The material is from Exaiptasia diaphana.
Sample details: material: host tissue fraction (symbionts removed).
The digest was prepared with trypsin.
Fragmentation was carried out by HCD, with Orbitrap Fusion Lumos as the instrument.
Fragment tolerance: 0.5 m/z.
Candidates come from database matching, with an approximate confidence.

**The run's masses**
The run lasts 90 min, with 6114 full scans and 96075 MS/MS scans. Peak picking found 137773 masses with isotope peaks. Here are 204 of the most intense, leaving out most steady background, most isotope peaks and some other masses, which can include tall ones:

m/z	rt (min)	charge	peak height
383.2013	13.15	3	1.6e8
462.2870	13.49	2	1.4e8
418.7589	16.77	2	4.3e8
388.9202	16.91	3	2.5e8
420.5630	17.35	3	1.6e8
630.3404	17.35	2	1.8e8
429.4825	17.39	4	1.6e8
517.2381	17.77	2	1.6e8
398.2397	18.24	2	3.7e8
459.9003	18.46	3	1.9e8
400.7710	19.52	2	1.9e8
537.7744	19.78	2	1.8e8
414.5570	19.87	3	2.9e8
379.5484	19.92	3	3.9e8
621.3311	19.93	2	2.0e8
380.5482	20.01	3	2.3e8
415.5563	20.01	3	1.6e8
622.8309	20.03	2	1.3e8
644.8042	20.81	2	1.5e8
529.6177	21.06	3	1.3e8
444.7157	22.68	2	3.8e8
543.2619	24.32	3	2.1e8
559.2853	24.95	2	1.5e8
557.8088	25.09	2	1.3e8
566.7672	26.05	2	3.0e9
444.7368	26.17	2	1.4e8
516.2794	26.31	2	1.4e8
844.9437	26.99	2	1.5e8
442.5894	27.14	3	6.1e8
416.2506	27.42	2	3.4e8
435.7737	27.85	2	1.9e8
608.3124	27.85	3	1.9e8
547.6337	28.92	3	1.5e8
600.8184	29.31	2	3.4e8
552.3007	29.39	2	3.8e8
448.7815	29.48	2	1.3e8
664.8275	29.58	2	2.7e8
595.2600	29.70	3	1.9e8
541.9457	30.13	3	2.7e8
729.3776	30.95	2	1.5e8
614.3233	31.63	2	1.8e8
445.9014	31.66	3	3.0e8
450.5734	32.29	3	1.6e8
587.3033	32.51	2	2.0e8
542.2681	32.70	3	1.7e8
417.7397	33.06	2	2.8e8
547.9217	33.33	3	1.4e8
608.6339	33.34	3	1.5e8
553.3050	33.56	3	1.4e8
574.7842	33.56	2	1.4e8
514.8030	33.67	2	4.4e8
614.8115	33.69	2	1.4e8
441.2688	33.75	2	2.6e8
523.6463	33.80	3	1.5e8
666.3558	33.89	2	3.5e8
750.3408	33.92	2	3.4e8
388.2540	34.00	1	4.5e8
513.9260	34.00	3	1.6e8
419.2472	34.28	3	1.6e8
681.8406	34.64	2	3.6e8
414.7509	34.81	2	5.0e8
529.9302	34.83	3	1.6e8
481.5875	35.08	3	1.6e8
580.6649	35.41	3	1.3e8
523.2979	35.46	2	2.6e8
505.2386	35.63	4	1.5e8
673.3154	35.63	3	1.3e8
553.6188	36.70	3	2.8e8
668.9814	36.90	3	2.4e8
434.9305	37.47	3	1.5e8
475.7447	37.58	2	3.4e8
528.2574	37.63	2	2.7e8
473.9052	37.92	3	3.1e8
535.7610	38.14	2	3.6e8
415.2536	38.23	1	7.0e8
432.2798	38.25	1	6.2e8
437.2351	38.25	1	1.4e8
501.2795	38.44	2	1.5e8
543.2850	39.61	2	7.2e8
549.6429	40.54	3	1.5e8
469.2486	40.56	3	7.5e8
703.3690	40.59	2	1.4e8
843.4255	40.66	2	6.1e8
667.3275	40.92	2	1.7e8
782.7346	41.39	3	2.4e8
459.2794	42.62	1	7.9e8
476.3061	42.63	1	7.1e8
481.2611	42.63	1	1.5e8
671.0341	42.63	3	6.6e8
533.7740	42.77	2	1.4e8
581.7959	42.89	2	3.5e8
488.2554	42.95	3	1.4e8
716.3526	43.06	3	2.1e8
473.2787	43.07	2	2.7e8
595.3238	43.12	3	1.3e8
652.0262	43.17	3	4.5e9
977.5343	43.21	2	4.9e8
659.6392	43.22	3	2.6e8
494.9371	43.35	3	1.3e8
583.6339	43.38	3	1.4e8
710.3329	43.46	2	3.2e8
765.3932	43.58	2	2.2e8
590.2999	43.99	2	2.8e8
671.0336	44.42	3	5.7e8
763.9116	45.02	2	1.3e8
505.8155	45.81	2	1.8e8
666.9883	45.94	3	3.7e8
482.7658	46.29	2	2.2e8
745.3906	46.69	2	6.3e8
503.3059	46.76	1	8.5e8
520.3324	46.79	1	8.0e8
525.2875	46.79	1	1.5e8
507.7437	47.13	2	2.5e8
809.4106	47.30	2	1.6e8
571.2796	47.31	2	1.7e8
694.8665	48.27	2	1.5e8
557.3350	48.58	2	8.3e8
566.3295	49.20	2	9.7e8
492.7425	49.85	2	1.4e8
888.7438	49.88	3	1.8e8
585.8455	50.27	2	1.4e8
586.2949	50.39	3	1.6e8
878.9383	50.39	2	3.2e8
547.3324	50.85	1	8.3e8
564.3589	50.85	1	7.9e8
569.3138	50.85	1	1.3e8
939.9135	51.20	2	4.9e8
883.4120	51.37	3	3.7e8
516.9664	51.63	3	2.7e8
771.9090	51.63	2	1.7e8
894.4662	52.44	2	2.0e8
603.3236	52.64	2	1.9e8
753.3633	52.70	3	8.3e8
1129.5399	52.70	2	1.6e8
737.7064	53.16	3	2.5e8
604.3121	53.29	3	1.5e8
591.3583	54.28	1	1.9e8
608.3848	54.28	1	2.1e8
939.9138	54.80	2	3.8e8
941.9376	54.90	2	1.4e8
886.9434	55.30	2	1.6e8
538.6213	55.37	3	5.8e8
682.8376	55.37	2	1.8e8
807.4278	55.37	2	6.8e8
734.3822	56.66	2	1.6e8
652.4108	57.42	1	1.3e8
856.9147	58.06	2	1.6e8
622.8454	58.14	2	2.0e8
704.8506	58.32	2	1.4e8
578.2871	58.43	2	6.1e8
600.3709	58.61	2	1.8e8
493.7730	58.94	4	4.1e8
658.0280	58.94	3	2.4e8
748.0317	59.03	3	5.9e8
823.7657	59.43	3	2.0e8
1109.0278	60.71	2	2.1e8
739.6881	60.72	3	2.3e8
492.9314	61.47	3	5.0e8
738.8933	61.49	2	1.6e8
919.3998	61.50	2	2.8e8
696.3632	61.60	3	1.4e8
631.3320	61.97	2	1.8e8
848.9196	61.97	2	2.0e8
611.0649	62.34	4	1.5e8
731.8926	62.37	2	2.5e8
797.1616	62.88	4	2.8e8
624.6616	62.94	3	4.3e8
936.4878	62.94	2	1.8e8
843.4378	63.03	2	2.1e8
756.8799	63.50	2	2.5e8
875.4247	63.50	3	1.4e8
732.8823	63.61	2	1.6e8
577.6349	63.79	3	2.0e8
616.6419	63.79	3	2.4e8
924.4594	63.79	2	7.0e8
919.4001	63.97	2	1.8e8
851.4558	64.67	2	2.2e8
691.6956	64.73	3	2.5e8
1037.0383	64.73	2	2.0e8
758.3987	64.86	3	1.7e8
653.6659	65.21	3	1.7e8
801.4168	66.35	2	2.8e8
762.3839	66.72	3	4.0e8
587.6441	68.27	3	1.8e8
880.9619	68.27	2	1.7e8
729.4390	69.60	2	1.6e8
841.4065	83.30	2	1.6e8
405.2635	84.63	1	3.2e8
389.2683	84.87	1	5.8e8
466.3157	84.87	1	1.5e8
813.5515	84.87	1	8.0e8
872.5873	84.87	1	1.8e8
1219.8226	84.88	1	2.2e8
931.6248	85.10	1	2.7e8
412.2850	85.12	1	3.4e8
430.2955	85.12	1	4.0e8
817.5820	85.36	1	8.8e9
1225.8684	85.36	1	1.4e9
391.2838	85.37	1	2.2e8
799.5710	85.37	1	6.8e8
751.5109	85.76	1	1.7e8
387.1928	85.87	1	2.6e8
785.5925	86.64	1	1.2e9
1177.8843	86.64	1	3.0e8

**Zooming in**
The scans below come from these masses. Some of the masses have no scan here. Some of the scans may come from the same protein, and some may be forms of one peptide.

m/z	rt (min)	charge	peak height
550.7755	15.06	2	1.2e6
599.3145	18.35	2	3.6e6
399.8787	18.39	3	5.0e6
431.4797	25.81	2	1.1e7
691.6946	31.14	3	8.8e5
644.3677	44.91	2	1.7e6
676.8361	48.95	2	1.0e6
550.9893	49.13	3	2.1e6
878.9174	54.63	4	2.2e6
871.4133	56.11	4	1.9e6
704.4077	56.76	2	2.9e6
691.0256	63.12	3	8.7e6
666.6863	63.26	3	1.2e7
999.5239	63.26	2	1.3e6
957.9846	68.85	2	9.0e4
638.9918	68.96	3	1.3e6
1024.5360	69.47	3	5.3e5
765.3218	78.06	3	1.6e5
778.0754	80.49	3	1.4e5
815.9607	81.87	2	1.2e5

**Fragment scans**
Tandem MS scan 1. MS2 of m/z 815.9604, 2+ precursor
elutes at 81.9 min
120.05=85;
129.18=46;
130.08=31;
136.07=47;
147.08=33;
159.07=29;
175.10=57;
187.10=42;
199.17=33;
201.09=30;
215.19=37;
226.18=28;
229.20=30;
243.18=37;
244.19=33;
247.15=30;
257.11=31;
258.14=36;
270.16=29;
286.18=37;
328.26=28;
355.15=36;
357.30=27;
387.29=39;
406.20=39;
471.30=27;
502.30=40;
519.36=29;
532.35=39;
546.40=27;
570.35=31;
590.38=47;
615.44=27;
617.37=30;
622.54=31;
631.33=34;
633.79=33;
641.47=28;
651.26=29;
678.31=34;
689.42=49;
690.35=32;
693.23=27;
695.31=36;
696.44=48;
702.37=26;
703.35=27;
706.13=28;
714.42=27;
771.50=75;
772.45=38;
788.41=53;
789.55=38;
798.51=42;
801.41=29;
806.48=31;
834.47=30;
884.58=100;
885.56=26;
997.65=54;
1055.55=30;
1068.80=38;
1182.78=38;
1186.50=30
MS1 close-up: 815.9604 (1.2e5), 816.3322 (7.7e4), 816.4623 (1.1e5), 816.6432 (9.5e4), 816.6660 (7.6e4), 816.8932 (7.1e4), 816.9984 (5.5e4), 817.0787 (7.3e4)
Interpreted peaks:
y8	884.58
y7	771.50
y1	175.10
y9	997.65
immonium Y	136.07
b2	187.10
y4	502.30
y3	387.29
y11	1182.78
y7 M+1	772.45
y10	1068.80
b3	286.18
a3	258.14
a2	159.07
y6	714.42
y8 M+1	885.56
Likeliest peptide: GEVYNAILGLVDIVR, secure

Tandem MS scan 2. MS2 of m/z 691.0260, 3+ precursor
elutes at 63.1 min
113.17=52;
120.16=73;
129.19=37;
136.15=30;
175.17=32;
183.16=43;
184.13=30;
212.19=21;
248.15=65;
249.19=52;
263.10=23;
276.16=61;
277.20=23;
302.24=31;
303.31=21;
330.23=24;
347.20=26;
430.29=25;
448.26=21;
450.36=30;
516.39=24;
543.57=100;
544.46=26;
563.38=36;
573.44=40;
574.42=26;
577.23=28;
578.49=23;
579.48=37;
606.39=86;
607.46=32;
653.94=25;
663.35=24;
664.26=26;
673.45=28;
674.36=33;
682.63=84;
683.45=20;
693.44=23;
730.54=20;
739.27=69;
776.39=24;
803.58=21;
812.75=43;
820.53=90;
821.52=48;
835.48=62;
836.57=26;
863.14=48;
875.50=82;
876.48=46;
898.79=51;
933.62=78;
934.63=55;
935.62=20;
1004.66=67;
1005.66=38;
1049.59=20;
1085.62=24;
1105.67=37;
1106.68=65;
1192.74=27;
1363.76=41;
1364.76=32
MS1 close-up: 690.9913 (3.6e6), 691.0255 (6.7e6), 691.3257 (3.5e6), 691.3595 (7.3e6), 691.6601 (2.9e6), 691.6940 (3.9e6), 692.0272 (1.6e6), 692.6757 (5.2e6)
Interpreted peaks:
y6	820.53
y12(2+)	682.63
y7	933.62
immonium F	120.16
y13(2+)	739.27
y8	1004.66
a2	248.15
b2	276.16
y7 M+1	934.63
y16(2+)	898.79
y15(2+)	863.14
y6 M+1	821.52
y14(2+)	812.75
y12	1363.76
y8 M+1	1005.66
y9	1105.67
y4	563.38
y12 M+1	1364.76
y1	175.17
y3	450.36
b5-H2O	577.23
y12-H2O(2+)	673.45
y10	1192.74
b3	347.20
b4-H2O or y11-H2O(3+)	430.29
y11(2+)	653.94
b4	448.26
y2	303.31
y14-H2O(2+) or y6-NH3	803.58
b10-H2O	1049.59
Likeliest peptide: (cam)-M(ox)AATFIGNSTAIQELFKR, favoured

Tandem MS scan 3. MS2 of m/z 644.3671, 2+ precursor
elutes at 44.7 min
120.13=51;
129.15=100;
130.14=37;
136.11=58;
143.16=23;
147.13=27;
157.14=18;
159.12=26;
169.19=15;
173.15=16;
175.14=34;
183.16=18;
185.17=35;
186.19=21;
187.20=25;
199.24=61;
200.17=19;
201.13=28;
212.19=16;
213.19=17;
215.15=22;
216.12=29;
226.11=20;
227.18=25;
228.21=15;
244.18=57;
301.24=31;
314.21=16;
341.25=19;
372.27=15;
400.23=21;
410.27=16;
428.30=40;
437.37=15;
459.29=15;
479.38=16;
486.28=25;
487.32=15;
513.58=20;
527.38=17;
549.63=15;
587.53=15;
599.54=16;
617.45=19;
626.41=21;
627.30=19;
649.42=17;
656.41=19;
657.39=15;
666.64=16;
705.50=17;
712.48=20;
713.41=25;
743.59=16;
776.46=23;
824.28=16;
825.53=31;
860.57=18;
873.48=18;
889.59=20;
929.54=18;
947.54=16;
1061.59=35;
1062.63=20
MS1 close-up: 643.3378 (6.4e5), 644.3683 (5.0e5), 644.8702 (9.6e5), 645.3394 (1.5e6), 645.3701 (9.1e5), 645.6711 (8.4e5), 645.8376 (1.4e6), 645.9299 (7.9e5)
Interpreted peaks:
y1-H2O	129.15
a2	199.24
y2	244.18
immonium F	120.13
y4 or b4	428.30
y10	1061.59
y1	147.13
b2	227.18
y7	713.41
a4	400.23
y6	626.41
y2-H2O	226.11
y10 M+1	1062.63
b3	341.25
y8 or b8	860.57
y9-H2O or a9	929.54
y5	527.38
y9	947.54
b4-H2O or y4-H2O	410.27
Likeliest peptide: IINSFSVVPSPK, secure

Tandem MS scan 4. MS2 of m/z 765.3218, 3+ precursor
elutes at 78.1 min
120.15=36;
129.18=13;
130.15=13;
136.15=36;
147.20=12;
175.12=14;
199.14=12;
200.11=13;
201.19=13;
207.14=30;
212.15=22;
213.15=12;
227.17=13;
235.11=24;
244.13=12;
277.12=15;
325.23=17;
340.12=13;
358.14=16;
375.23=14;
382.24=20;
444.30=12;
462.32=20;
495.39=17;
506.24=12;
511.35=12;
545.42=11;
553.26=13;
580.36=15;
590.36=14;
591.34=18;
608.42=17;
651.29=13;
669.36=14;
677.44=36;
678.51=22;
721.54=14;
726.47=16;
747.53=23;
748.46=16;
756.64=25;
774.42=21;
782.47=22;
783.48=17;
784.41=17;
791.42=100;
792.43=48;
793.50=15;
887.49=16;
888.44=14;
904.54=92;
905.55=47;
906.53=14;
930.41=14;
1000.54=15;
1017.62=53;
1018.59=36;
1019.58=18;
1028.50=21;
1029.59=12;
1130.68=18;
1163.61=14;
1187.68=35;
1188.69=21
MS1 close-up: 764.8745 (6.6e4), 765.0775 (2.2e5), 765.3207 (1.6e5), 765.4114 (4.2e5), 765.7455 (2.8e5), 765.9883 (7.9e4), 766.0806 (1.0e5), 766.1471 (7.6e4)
Interpreted peaks: no ion series assigned
Likeliest peptide: unidentified

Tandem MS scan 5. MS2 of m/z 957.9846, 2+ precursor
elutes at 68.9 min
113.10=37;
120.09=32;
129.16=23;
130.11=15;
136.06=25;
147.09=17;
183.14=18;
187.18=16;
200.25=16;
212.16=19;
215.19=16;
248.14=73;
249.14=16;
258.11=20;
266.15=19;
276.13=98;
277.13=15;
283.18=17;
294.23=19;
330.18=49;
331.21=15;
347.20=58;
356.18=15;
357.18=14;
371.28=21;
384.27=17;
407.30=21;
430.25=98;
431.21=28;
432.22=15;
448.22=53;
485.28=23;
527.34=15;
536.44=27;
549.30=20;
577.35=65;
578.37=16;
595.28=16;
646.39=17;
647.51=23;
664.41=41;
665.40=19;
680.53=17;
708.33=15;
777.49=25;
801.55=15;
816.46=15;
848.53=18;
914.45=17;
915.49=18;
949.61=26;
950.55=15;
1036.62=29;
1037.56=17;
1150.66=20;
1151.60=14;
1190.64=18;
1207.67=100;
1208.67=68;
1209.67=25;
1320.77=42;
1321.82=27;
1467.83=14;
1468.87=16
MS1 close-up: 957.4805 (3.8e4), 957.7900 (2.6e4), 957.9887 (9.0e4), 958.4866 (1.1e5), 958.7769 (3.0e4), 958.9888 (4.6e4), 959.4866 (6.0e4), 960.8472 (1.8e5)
Interpreted peaks:
y11	1207.67
b4-H2O	430.25
b2	276.13
a2	248.14
y11 M+1	1208.67
b5-H2O	577.35
b3	347.20
b4	448.22
y12	1320.77
y5	664.41
immonium F	120.09
y9	1036.62
b4-H2O M+1	431.21
y4	536.44
y12 M+1	1321.82
y8	949.61
y6	777.49
y1-H2O	129.16
y3	407.30
y10	1150.66
b2-H2O	258.11
y2	294.23
y5 M+1	665.40
y11-NH3	1190.64
y7	848.53
y5-H2O	646.39
y1	147.09
y9 M+1	1037.56
b5	595.28
b5-H2O M+1	578.37
y13 M+1	1468.87
y8 M+1	950.55
b6	708.33
y13	1467.83
y10 M+1	1151.60
Likeliest peptide: (cam)-M(ox)AATFIGNSTAIQELFK, favoured

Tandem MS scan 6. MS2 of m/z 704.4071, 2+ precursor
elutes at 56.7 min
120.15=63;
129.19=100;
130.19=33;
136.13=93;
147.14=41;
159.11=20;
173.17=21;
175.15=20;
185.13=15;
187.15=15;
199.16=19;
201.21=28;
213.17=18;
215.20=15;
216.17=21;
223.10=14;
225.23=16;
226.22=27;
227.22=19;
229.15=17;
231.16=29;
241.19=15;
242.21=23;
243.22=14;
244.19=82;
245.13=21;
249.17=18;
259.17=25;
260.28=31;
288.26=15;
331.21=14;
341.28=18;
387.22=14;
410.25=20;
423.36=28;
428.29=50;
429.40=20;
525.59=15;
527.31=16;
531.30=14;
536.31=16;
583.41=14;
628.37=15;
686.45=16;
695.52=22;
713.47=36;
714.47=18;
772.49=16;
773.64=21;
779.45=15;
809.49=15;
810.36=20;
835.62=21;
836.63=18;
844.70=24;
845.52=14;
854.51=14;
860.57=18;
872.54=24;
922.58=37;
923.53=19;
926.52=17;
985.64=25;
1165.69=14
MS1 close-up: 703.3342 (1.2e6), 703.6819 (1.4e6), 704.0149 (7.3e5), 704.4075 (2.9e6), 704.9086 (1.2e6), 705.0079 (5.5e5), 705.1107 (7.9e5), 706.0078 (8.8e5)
Interpreted peaks:
y1-H2O	129.19
immonium Y	136.13
y1	147.14
y8	922.58
y2	260.28
y3	423.36
b9	985.64
b8	872.54
y2-H2O	242.21
prec-H2O(2+)	695.52
y7	835.62
y8 M+1	923.53
y4	536.31
b2-H2O	225.23
a2	215.20
y10	1165.69
y10(2+)	583.41
b8-H2O	854.51
Likeliest peptide: (ac)-SLDKSSIVIYIK, secure

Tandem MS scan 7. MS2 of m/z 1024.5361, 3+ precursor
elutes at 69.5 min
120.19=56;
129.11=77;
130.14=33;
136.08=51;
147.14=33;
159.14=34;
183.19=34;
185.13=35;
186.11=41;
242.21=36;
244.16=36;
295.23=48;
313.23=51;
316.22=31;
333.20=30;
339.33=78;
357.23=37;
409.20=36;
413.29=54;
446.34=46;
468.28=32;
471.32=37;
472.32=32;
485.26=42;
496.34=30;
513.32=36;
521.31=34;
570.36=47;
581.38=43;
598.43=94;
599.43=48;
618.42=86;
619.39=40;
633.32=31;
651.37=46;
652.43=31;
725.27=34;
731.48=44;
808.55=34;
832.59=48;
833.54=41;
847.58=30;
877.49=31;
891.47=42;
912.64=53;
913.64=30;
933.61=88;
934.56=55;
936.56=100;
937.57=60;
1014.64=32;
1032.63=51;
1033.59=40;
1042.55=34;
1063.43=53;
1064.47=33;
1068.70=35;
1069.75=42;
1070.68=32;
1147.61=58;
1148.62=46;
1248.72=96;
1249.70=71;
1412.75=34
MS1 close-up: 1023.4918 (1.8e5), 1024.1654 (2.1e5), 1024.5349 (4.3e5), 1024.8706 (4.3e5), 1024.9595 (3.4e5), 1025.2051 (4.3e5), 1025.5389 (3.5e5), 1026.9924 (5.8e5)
Interpreted peaks:
b8	936.56
y11 or b11	1248.72
b5	598.43
y8	933.61
y5	618.42
b8 M+1	937.57
y10	1147.61
y8 M+1	934.56
y16(2+) or b16(2+)	912.64
immonium Y	136.08
y9	1032.63
b5 M+1	599.43
y7	832.59
y3	446.34
y10 M+1	1148.62
y6	731.48
b4	485.26
y5 M+1	619.39
b2	242.21
y19(2+)	1068.70
b7	808.55
immonium W	159.14
y1	147.14
Likeliest peptide: LKENIPIQPSQPSIDYTDVTTIGDWLK, secure

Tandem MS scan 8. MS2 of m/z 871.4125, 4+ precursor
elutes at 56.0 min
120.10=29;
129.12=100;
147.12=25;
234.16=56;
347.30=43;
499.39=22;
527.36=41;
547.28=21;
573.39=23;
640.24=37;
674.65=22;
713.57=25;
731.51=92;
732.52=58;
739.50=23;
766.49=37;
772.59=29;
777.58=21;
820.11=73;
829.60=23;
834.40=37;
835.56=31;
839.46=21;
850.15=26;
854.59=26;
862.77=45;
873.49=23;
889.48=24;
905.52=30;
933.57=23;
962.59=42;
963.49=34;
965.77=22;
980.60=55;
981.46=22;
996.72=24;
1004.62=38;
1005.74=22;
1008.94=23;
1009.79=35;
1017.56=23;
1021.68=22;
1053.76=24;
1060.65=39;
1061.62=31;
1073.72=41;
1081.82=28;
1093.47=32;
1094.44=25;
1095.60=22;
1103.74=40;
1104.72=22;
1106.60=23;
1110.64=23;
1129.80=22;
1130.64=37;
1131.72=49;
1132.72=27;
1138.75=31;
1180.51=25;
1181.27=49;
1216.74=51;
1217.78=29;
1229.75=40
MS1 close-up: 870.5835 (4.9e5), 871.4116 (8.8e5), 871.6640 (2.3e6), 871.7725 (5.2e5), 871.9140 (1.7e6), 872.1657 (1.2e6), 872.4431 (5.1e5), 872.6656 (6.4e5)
Interpreted peaks: no ion series assigned
Likeliest peptide: not identified

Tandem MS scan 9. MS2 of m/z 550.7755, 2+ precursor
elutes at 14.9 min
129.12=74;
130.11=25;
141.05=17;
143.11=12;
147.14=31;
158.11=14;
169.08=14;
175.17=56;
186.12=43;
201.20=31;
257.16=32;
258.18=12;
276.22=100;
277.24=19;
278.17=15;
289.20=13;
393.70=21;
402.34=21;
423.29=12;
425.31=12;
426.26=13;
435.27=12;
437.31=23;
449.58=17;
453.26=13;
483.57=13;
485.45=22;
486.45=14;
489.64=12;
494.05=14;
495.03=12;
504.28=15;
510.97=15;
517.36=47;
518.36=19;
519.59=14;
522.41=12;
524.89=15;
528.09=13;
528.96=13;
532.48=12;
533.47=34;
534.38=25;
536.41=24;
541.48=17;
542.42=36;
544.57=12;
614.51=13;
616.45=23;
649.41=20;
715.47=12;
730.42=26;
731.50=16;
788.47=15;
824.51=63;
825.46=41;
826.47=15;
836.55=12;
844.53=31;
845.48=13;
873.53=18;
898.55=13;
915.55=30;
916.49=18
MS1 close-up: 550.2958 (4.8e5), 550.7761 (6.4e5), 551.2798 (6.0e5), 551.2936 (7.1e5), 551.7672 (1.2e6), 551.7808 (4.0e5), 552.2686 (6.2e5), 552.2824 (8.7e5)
Interpreted peaks:
y1	175.17
y4	517.36
b2	186.12
b3	257.16
y7	844.53
y8	915.55
y6	730.42
y5	616.45
y3	402.34
y4 M+1	518.36
y8 M+1	916.49
y6 M+1	731.50
a2 or y1-NH3	158.11
b2-NH3	169.08
y2	289.20
y8-NH3 or a9	898.55
y7 M+1	845.48
Likeliest peptide: ANANNVDLNR, secure

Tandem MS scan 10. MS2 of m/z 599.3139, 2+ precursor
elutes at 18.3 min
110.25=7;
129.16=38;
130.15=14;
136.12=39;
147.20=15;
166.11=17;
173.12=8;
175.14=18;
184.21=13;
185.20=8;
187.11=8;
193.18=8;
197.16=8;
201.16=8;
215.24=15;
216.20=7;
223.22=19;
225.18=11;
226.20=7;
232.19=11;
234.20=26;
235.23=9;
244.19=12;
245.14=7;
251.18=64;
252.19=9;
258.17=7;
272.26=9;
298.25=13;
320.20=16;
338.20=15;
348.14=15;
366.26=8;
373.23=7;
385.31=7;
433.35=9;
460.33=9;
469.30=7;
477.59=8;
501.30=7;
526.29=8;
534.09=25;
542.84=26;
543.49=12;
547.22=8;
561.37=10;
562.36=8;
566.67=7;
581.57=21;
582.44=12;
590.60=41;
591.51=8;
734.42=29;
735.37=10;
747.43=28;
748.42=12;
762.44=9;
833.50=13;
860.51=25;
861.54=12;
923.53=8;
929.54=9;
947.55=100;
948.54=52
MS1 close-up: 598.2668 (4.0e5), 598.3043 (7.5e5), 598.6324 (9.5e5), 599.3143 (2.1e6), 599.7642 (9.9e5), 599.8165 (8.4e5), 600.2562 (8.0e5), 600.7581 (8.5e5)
Interpreted peaks:
y9	947.55
b2	251.18
y9 M+1	948.54
prec-H2O(2+)	590.60
y7	747.43
y10(2+)	542.84
y8	860.51
a2	223.22
y1	175.14
b3-H2O	320.20
b3	338.20
y7 M+1	748.42
y8 M+1	861.54
y2	232.19
y5	561.37
y4	460.33
b4-H2O	433.35
y9-H2O	929.54
immonium H	110.25
Likeliest peptide: LHSIGETVEGR, secure

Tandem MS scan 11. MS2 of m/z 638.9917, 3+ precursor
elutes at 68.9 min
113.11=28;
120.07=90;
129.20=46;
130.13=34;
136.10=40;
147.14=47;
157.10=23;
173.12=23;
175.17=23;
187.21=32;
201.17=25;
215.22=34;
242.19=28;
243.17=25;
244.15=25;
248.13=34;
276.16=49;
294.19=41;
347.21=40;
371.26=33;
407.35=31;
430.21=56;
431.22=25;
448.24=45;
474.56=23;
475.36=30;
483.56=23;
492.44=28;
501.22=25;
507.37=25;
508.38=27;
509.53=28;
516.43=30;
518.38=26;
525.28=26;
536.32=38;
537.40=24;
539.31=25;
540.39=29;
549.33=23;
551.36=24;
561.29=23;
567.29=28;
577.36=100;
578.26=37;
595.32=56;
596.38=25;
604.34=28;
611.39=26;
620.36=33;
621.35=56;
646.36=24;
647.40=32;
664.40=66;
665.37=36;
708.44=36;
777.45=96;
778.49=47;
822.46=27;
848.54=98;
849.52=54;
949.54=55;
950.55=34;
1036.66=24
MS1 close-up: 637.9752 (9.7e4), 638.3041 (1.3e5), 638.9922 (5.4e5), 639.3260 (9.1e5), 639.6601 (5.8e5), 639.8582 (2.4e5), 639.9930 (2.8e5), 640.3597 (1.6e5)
Interpreted peaks:
y7	848.54
y6	777.45
immonium F	120.07
y5	664.40
b4-H2O	430.21
b5	595.32
y8	949.54
y7 M+1	849.52
b2	276.16
y1	147.14
y6 M+1	778.49
b4	448.24
y2	294.19
b3	347.21
y4	536.32
y5 M+1	665.37
b6	708.44
y8 M+1	950.55
a2	248.13
y3	407.35
y8(2+)	475.36
y11(2+)	604.34
b10-H2O(2+)	525.28
y4-H2O	518.38
b5 M+1	596.38
y9	1036.66
y5-H2O	646.36
Likeliest peptide: (cam)-M(ox)AATFIGNSTAIQELFK, favoured

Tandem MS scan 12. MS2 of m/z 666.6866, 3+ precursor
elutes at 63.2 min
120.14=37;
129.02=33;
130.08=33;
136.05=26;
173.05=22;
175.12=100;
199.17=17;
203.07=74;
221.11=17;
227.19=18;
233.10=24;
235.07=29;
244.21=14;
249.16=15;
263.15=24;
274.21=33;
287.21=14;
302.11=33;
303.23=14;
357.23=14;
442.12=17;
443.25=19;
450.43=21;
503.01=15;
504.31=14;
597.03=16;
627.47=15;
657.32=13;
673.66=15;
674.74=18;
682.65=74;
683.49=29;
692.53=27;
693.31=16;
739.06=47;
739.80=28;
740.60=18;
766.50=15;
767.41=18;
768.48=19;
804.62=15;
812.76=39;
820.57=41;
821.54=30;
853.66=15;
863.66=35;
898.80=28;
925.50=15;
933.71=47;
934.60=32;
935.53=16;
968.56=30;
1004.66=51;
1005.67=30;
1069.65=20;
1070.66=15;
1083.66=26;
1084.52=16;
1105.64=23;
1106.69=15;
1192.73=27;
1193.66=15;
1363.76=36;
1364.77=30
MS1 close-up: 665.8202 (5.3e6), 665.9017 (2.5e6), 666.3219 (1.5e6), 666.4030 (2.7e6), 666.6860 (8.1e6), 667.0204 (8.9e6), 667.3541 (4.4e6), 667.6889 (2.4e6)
Interpreted peaks:
y1 or a2	175.12
y12(2+)	682.65
b2	203.07
y8	1004.66
y7	933.71
y13(2+)	739.06
y6	820.57
y14(2+)	812.76
immonium F	120.14
y12	1363.76
b3	274.21
y7 M+1	934.60
y8 M+1	1005.67
y12 M+1	1364.77
y16(2+)	898.80
y5	692.53
y10	1192.73
y9	1105.64
y3	450.43
y10(2+)	597.03
y12-H2O(2+)	673.66
y9 M+1	1106.69
y10 M+1	1193.66
y8(2+)	503.01
b4-H2O	357.23
b5-H2O	504.31
Likeliest peptide: MAATFIGNSTAIQELFKR, secure

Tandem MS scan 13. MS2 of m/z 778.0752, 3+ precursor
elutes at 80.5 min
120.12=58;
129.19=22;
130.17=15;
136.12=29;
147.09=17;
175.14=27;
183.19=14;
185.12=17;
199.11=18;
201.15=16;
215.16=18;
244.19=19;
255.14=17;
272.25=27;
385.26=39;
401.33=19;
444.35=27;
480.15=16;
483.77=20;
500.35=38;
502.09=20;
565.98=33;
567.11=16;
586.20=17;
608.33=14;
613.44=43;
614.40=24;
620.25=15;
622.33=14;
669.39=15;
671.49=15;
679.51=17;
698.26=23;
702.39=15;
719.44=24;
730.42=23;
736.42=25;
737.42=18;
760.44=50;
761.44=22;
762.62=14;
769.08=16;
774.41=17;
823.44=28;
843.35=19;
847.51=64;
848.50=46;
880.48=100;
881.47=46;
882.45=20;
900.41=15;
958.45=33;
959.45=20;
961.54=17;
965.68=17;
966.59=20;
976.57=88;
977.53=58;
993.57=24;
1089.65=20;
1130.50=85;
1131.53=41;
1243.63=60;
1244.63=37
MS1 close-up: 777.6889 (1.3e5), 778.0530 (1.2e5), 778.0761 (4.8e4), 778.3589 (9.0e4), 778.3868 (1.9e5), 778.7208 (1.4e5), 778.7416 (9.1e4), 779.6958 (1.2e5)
Interpreted peaks:
y10	1130.50
y10 M+1	1131.53
b5	500.35
y10(2+)	565.98
y1	175.14
b3	272.25
a3	244.19
b4	401.33
b2	215.16
y14(2+)	774.41
b9-NH3	900.41
Likeliest peptide: TLGEVQSAMGLDSKLPSESKVR, uncertain; alternatively TIINM(ox)MKQIFSEHGIPTTVR, outside chance
Another sequence also explains some of the peaks.

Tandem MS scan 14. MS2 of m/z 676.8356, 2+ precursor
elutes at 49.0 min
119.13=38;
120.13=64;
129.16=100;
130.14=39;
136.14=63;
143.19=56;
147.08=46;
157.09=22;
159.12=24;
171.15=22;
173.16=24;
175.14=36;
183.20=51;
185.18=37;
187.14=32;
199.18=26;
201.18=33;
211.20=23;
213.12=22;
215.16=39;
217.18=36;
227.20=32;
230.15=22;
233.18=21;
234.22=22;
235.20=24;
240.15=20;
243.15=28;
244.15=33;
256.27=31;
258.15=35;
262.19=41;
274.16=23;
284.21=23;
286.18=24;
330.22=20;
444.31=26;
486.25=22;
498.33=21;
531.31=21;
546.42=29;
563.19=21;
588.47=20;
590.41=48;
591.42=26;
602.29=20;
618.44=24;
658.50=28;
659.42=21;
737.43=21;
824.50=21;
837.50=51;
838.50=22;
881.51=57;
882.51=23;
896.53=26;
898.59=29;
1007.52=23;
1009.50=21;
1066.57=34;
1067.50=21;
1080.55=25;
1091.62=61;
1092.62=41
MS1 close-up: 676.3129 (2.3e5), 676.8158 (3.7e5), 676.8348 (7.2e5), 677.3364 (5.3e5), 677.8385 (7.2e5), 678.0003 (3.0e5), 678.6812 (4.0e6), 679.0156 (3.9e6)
Interpreted peaks:
y1-H2O	129.16
immonium F	120.13
y10	1091.62
y8	881.51
y5	590.41
y1	147.08
b2	262.19
y10 M+1	1092.62
b2-H2O	244.15
y10(2+)	546.42
a4	444.31
y8 M+1	882.51
b9	1007.52
a2	234.22
y7	824.50
y6	737.43
Likeliest peptide: TC(cam)PIGSFPFAQK, probable

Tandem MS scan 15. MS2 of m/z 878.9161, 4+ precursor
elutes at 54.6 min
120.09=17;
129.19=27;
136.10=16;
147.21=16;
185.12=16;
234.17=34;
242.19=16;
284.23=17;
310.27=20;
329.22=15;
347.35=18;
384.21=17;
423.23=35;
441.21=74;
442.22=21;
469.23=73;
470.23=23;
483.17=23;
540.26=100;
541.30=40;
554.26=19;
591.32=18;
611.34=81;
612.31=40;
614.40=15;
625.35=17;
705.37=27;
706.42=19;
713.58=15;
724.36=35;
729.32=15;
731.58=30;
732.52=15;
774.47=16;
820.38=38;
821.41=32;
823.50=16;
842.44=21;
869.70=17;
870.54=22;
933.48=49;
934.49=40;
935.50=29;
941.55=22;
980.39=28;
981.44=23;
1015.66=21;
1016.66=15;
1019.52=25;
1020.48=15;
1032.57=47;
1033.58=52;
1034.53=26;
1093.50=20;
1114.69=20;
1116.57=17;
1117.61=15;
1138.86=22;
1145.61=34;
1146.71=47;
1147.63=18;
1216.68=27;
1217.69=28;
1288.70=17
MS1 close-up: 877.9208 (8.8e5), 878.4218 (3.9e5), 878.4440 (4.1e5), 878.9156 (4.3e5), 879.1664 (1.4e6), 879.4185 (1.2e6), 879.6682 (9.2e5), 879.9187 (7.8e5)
Interpreted peaks:
y11(2+)	540.26
b10(2+)	611.34
b4-NH3	441.21
y23(2+)	1146.71
b7	820.38
y2	234.17
y7	731.58
b22(2+)	1217.69
b8	980.39
y1-H2O	129.19
b6	705.37
y29(3+)	1019.52
b20(2+)	1138.86
b4-NH3 M+1	442.22
b9	1093.50
y3	347.35
immonium F	120.09
y1	147.21
y7 M+1	732.52
b3	329.22
b12(2+) or y7-H2O	713.58
Likeliest peptide: KEAESC(cam)DC(cam)LQGFQLTH(cam)SLGGGTGSGM(ox)GTLLISK, uncertain

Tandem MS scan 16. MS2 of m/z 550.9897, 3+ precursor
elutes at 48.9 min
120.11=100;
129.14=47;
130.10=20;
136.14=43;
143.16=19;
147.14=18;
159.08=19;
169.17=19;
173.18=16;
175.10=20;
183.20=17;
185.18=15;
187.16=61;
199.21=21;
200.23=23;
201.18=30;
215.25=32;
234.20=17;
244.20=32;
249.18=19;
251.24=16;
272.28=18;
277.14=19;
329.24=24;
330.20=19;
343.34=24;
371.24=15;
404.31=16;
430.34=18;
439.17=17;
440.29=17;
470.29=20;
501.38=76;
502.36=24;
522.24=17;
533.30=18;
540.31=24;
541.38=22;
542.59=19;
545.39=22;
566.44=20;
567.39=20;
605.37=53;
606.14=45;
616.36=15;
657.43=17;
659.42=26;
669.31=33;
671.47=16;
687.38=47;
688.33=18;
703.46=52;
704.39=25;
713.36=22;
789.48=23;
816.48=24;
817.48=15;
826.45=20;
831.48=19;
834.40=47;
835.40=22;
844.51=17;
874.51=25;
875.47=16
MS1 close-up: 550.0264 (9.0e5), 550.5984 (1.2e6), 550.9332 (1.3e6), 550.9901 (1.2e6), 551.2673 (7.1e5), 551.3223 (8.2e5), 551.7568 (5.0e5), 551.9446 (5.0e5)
Interpreted peaks:
a2	187.16
y11(2+)	605.37
b2	215.25
b3	329.24
y5-H2O	540.31
y1	175.10
y4	430.34
y6	657.43
Likeliest peptide: TINIPLNDIVKPGTR, secure

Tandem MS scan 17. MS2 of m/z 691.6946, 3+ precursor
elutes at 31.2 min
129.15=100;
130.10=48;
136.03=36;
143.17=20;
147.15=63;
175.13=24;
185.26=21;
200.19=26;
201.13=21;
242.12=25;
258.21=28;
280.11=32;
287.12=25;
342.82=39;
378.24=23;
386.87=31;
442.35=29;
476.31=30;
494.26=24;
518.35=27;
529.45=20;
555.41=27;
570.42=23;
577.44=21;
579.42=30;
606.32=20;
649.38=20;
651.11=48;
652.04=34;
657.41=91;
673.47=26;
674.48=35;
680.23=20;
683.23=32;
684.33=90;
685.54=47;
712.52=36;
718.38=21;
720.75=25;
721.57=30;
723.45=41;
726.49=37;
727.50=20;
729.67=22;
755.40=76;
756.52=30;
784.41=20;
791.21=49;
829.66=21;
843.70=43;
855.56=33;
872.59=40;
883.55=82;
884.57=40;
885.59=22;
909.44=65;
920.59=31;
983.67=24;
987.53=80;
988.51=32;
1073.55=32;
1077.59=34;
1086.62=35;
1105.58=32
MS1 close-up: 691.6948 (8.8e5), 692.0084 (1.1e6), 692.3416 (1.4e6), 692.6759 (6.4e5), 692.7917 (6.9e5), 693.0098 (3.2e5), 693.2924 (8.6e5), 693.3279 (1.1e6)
Interpreted peaks: no ion series assigned
Likeliest peptide: no reliable match

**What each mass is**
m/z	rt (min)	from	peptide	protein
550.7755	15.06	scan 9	ANANNVDLNR	Peptidase M14 domain-containing protein (A0A913X1Z6)
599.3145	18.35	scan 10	LHSIGETVEGR	Peptidase M14 domain-containing protein (A0A913X1Z6)
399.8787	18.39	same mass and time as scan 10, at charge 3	LHSIGETVEGR	Peptidase M14 domain-containing protein (A0A913X1Z6)
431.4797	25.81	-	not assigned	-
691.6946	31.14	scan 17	not assigned	-
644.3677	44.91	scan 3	IINSFSVVPSPK	a variant or close relative of Tubulin beta chain (A0A913Y3F4)
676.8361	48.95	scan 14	TC(cam)PIGSFPFAQK	receptor protein-tyrosine kinase (A0A913X1D8)
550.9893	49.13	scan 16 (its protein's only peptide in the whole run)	TINIPLNDIVKPGTR	J domain-containing protein (A0A913X3V9) (rests on one peptide)
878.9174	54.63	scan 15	KEAESC(cam)DC(cam)LQGFQLTH(cam)SLGGGTGSGM(ox)GTLLISK (uncertain)	Tubulin beta chain (A0A913Y3F4), if the peptide is right
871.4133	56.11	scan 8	not assigned	-
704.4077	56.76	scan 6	(ac)-SLDKSSIVIYIK	Uncharacterized protein (A0A913WYP6)
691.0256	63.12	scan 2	(cam)-M(ox)AATFIGNSTAIQELFKR (uncertain)	Tubulin beta chain (A0A913Y3F4), if the peptide is right
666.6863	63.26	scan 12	MAATFIGNSTAIQELFKR	Tubulin beta chain (A0A913Y3F4)
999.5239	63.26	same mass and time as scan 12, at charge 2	MAATFIGNSTAIQELFKR	Tubulin beta chain (A0A913Y3F4)
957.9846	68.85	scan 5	(cam)-M(ox)AATFIGNSTAIQELFK (uncertain)	Tubulin beta chain (A0A913Y3F4), if the peptide is right
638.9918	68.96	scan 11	(cam)-M(ox)AATFIGNSTAIQELFK (uncertain)	Tubulin beta chain (A0A913Y3F4), if the peptide is right
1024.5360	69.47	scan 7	LKENIPIQPSQPSIDYTDVTTIGDWLK	receptor protein-tyrosine kinase (A0A913X1D8)
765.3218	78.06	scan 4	not assigned	-
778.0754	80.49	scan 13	TLGEVQSAMGLDSKLPSESKVR (uncertain)	ADP-ribosylation factor-like protein 3 (A0A913XFU2), if the peptide is right
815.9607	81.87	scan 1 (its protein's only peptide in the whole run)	GEVYNAILGLVDIVR	Poly [ADP-ribose] polymerase (A0A913WZX8) (rests on one peptide)

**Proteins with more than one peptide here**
- Scans 3 and 12: 2 peptides of Tubulin beta chain (A0A913Y3F4) or of its close relatives. Scans 2, 5, 11 and 15 may belong here too.
- Scans 7 and 14: 2 peptides of receptor protein-tyrosine kinase (A0A913X1D8). These scans cover residues 252-263 and 755-781 of its 844 residues.
- Scans 9 and 10: 2 peptides of Peptidase M14 domain-containing protein (A0A913X1Z6). These scans cover residues 53-63 and 153-162 of its 473 residues.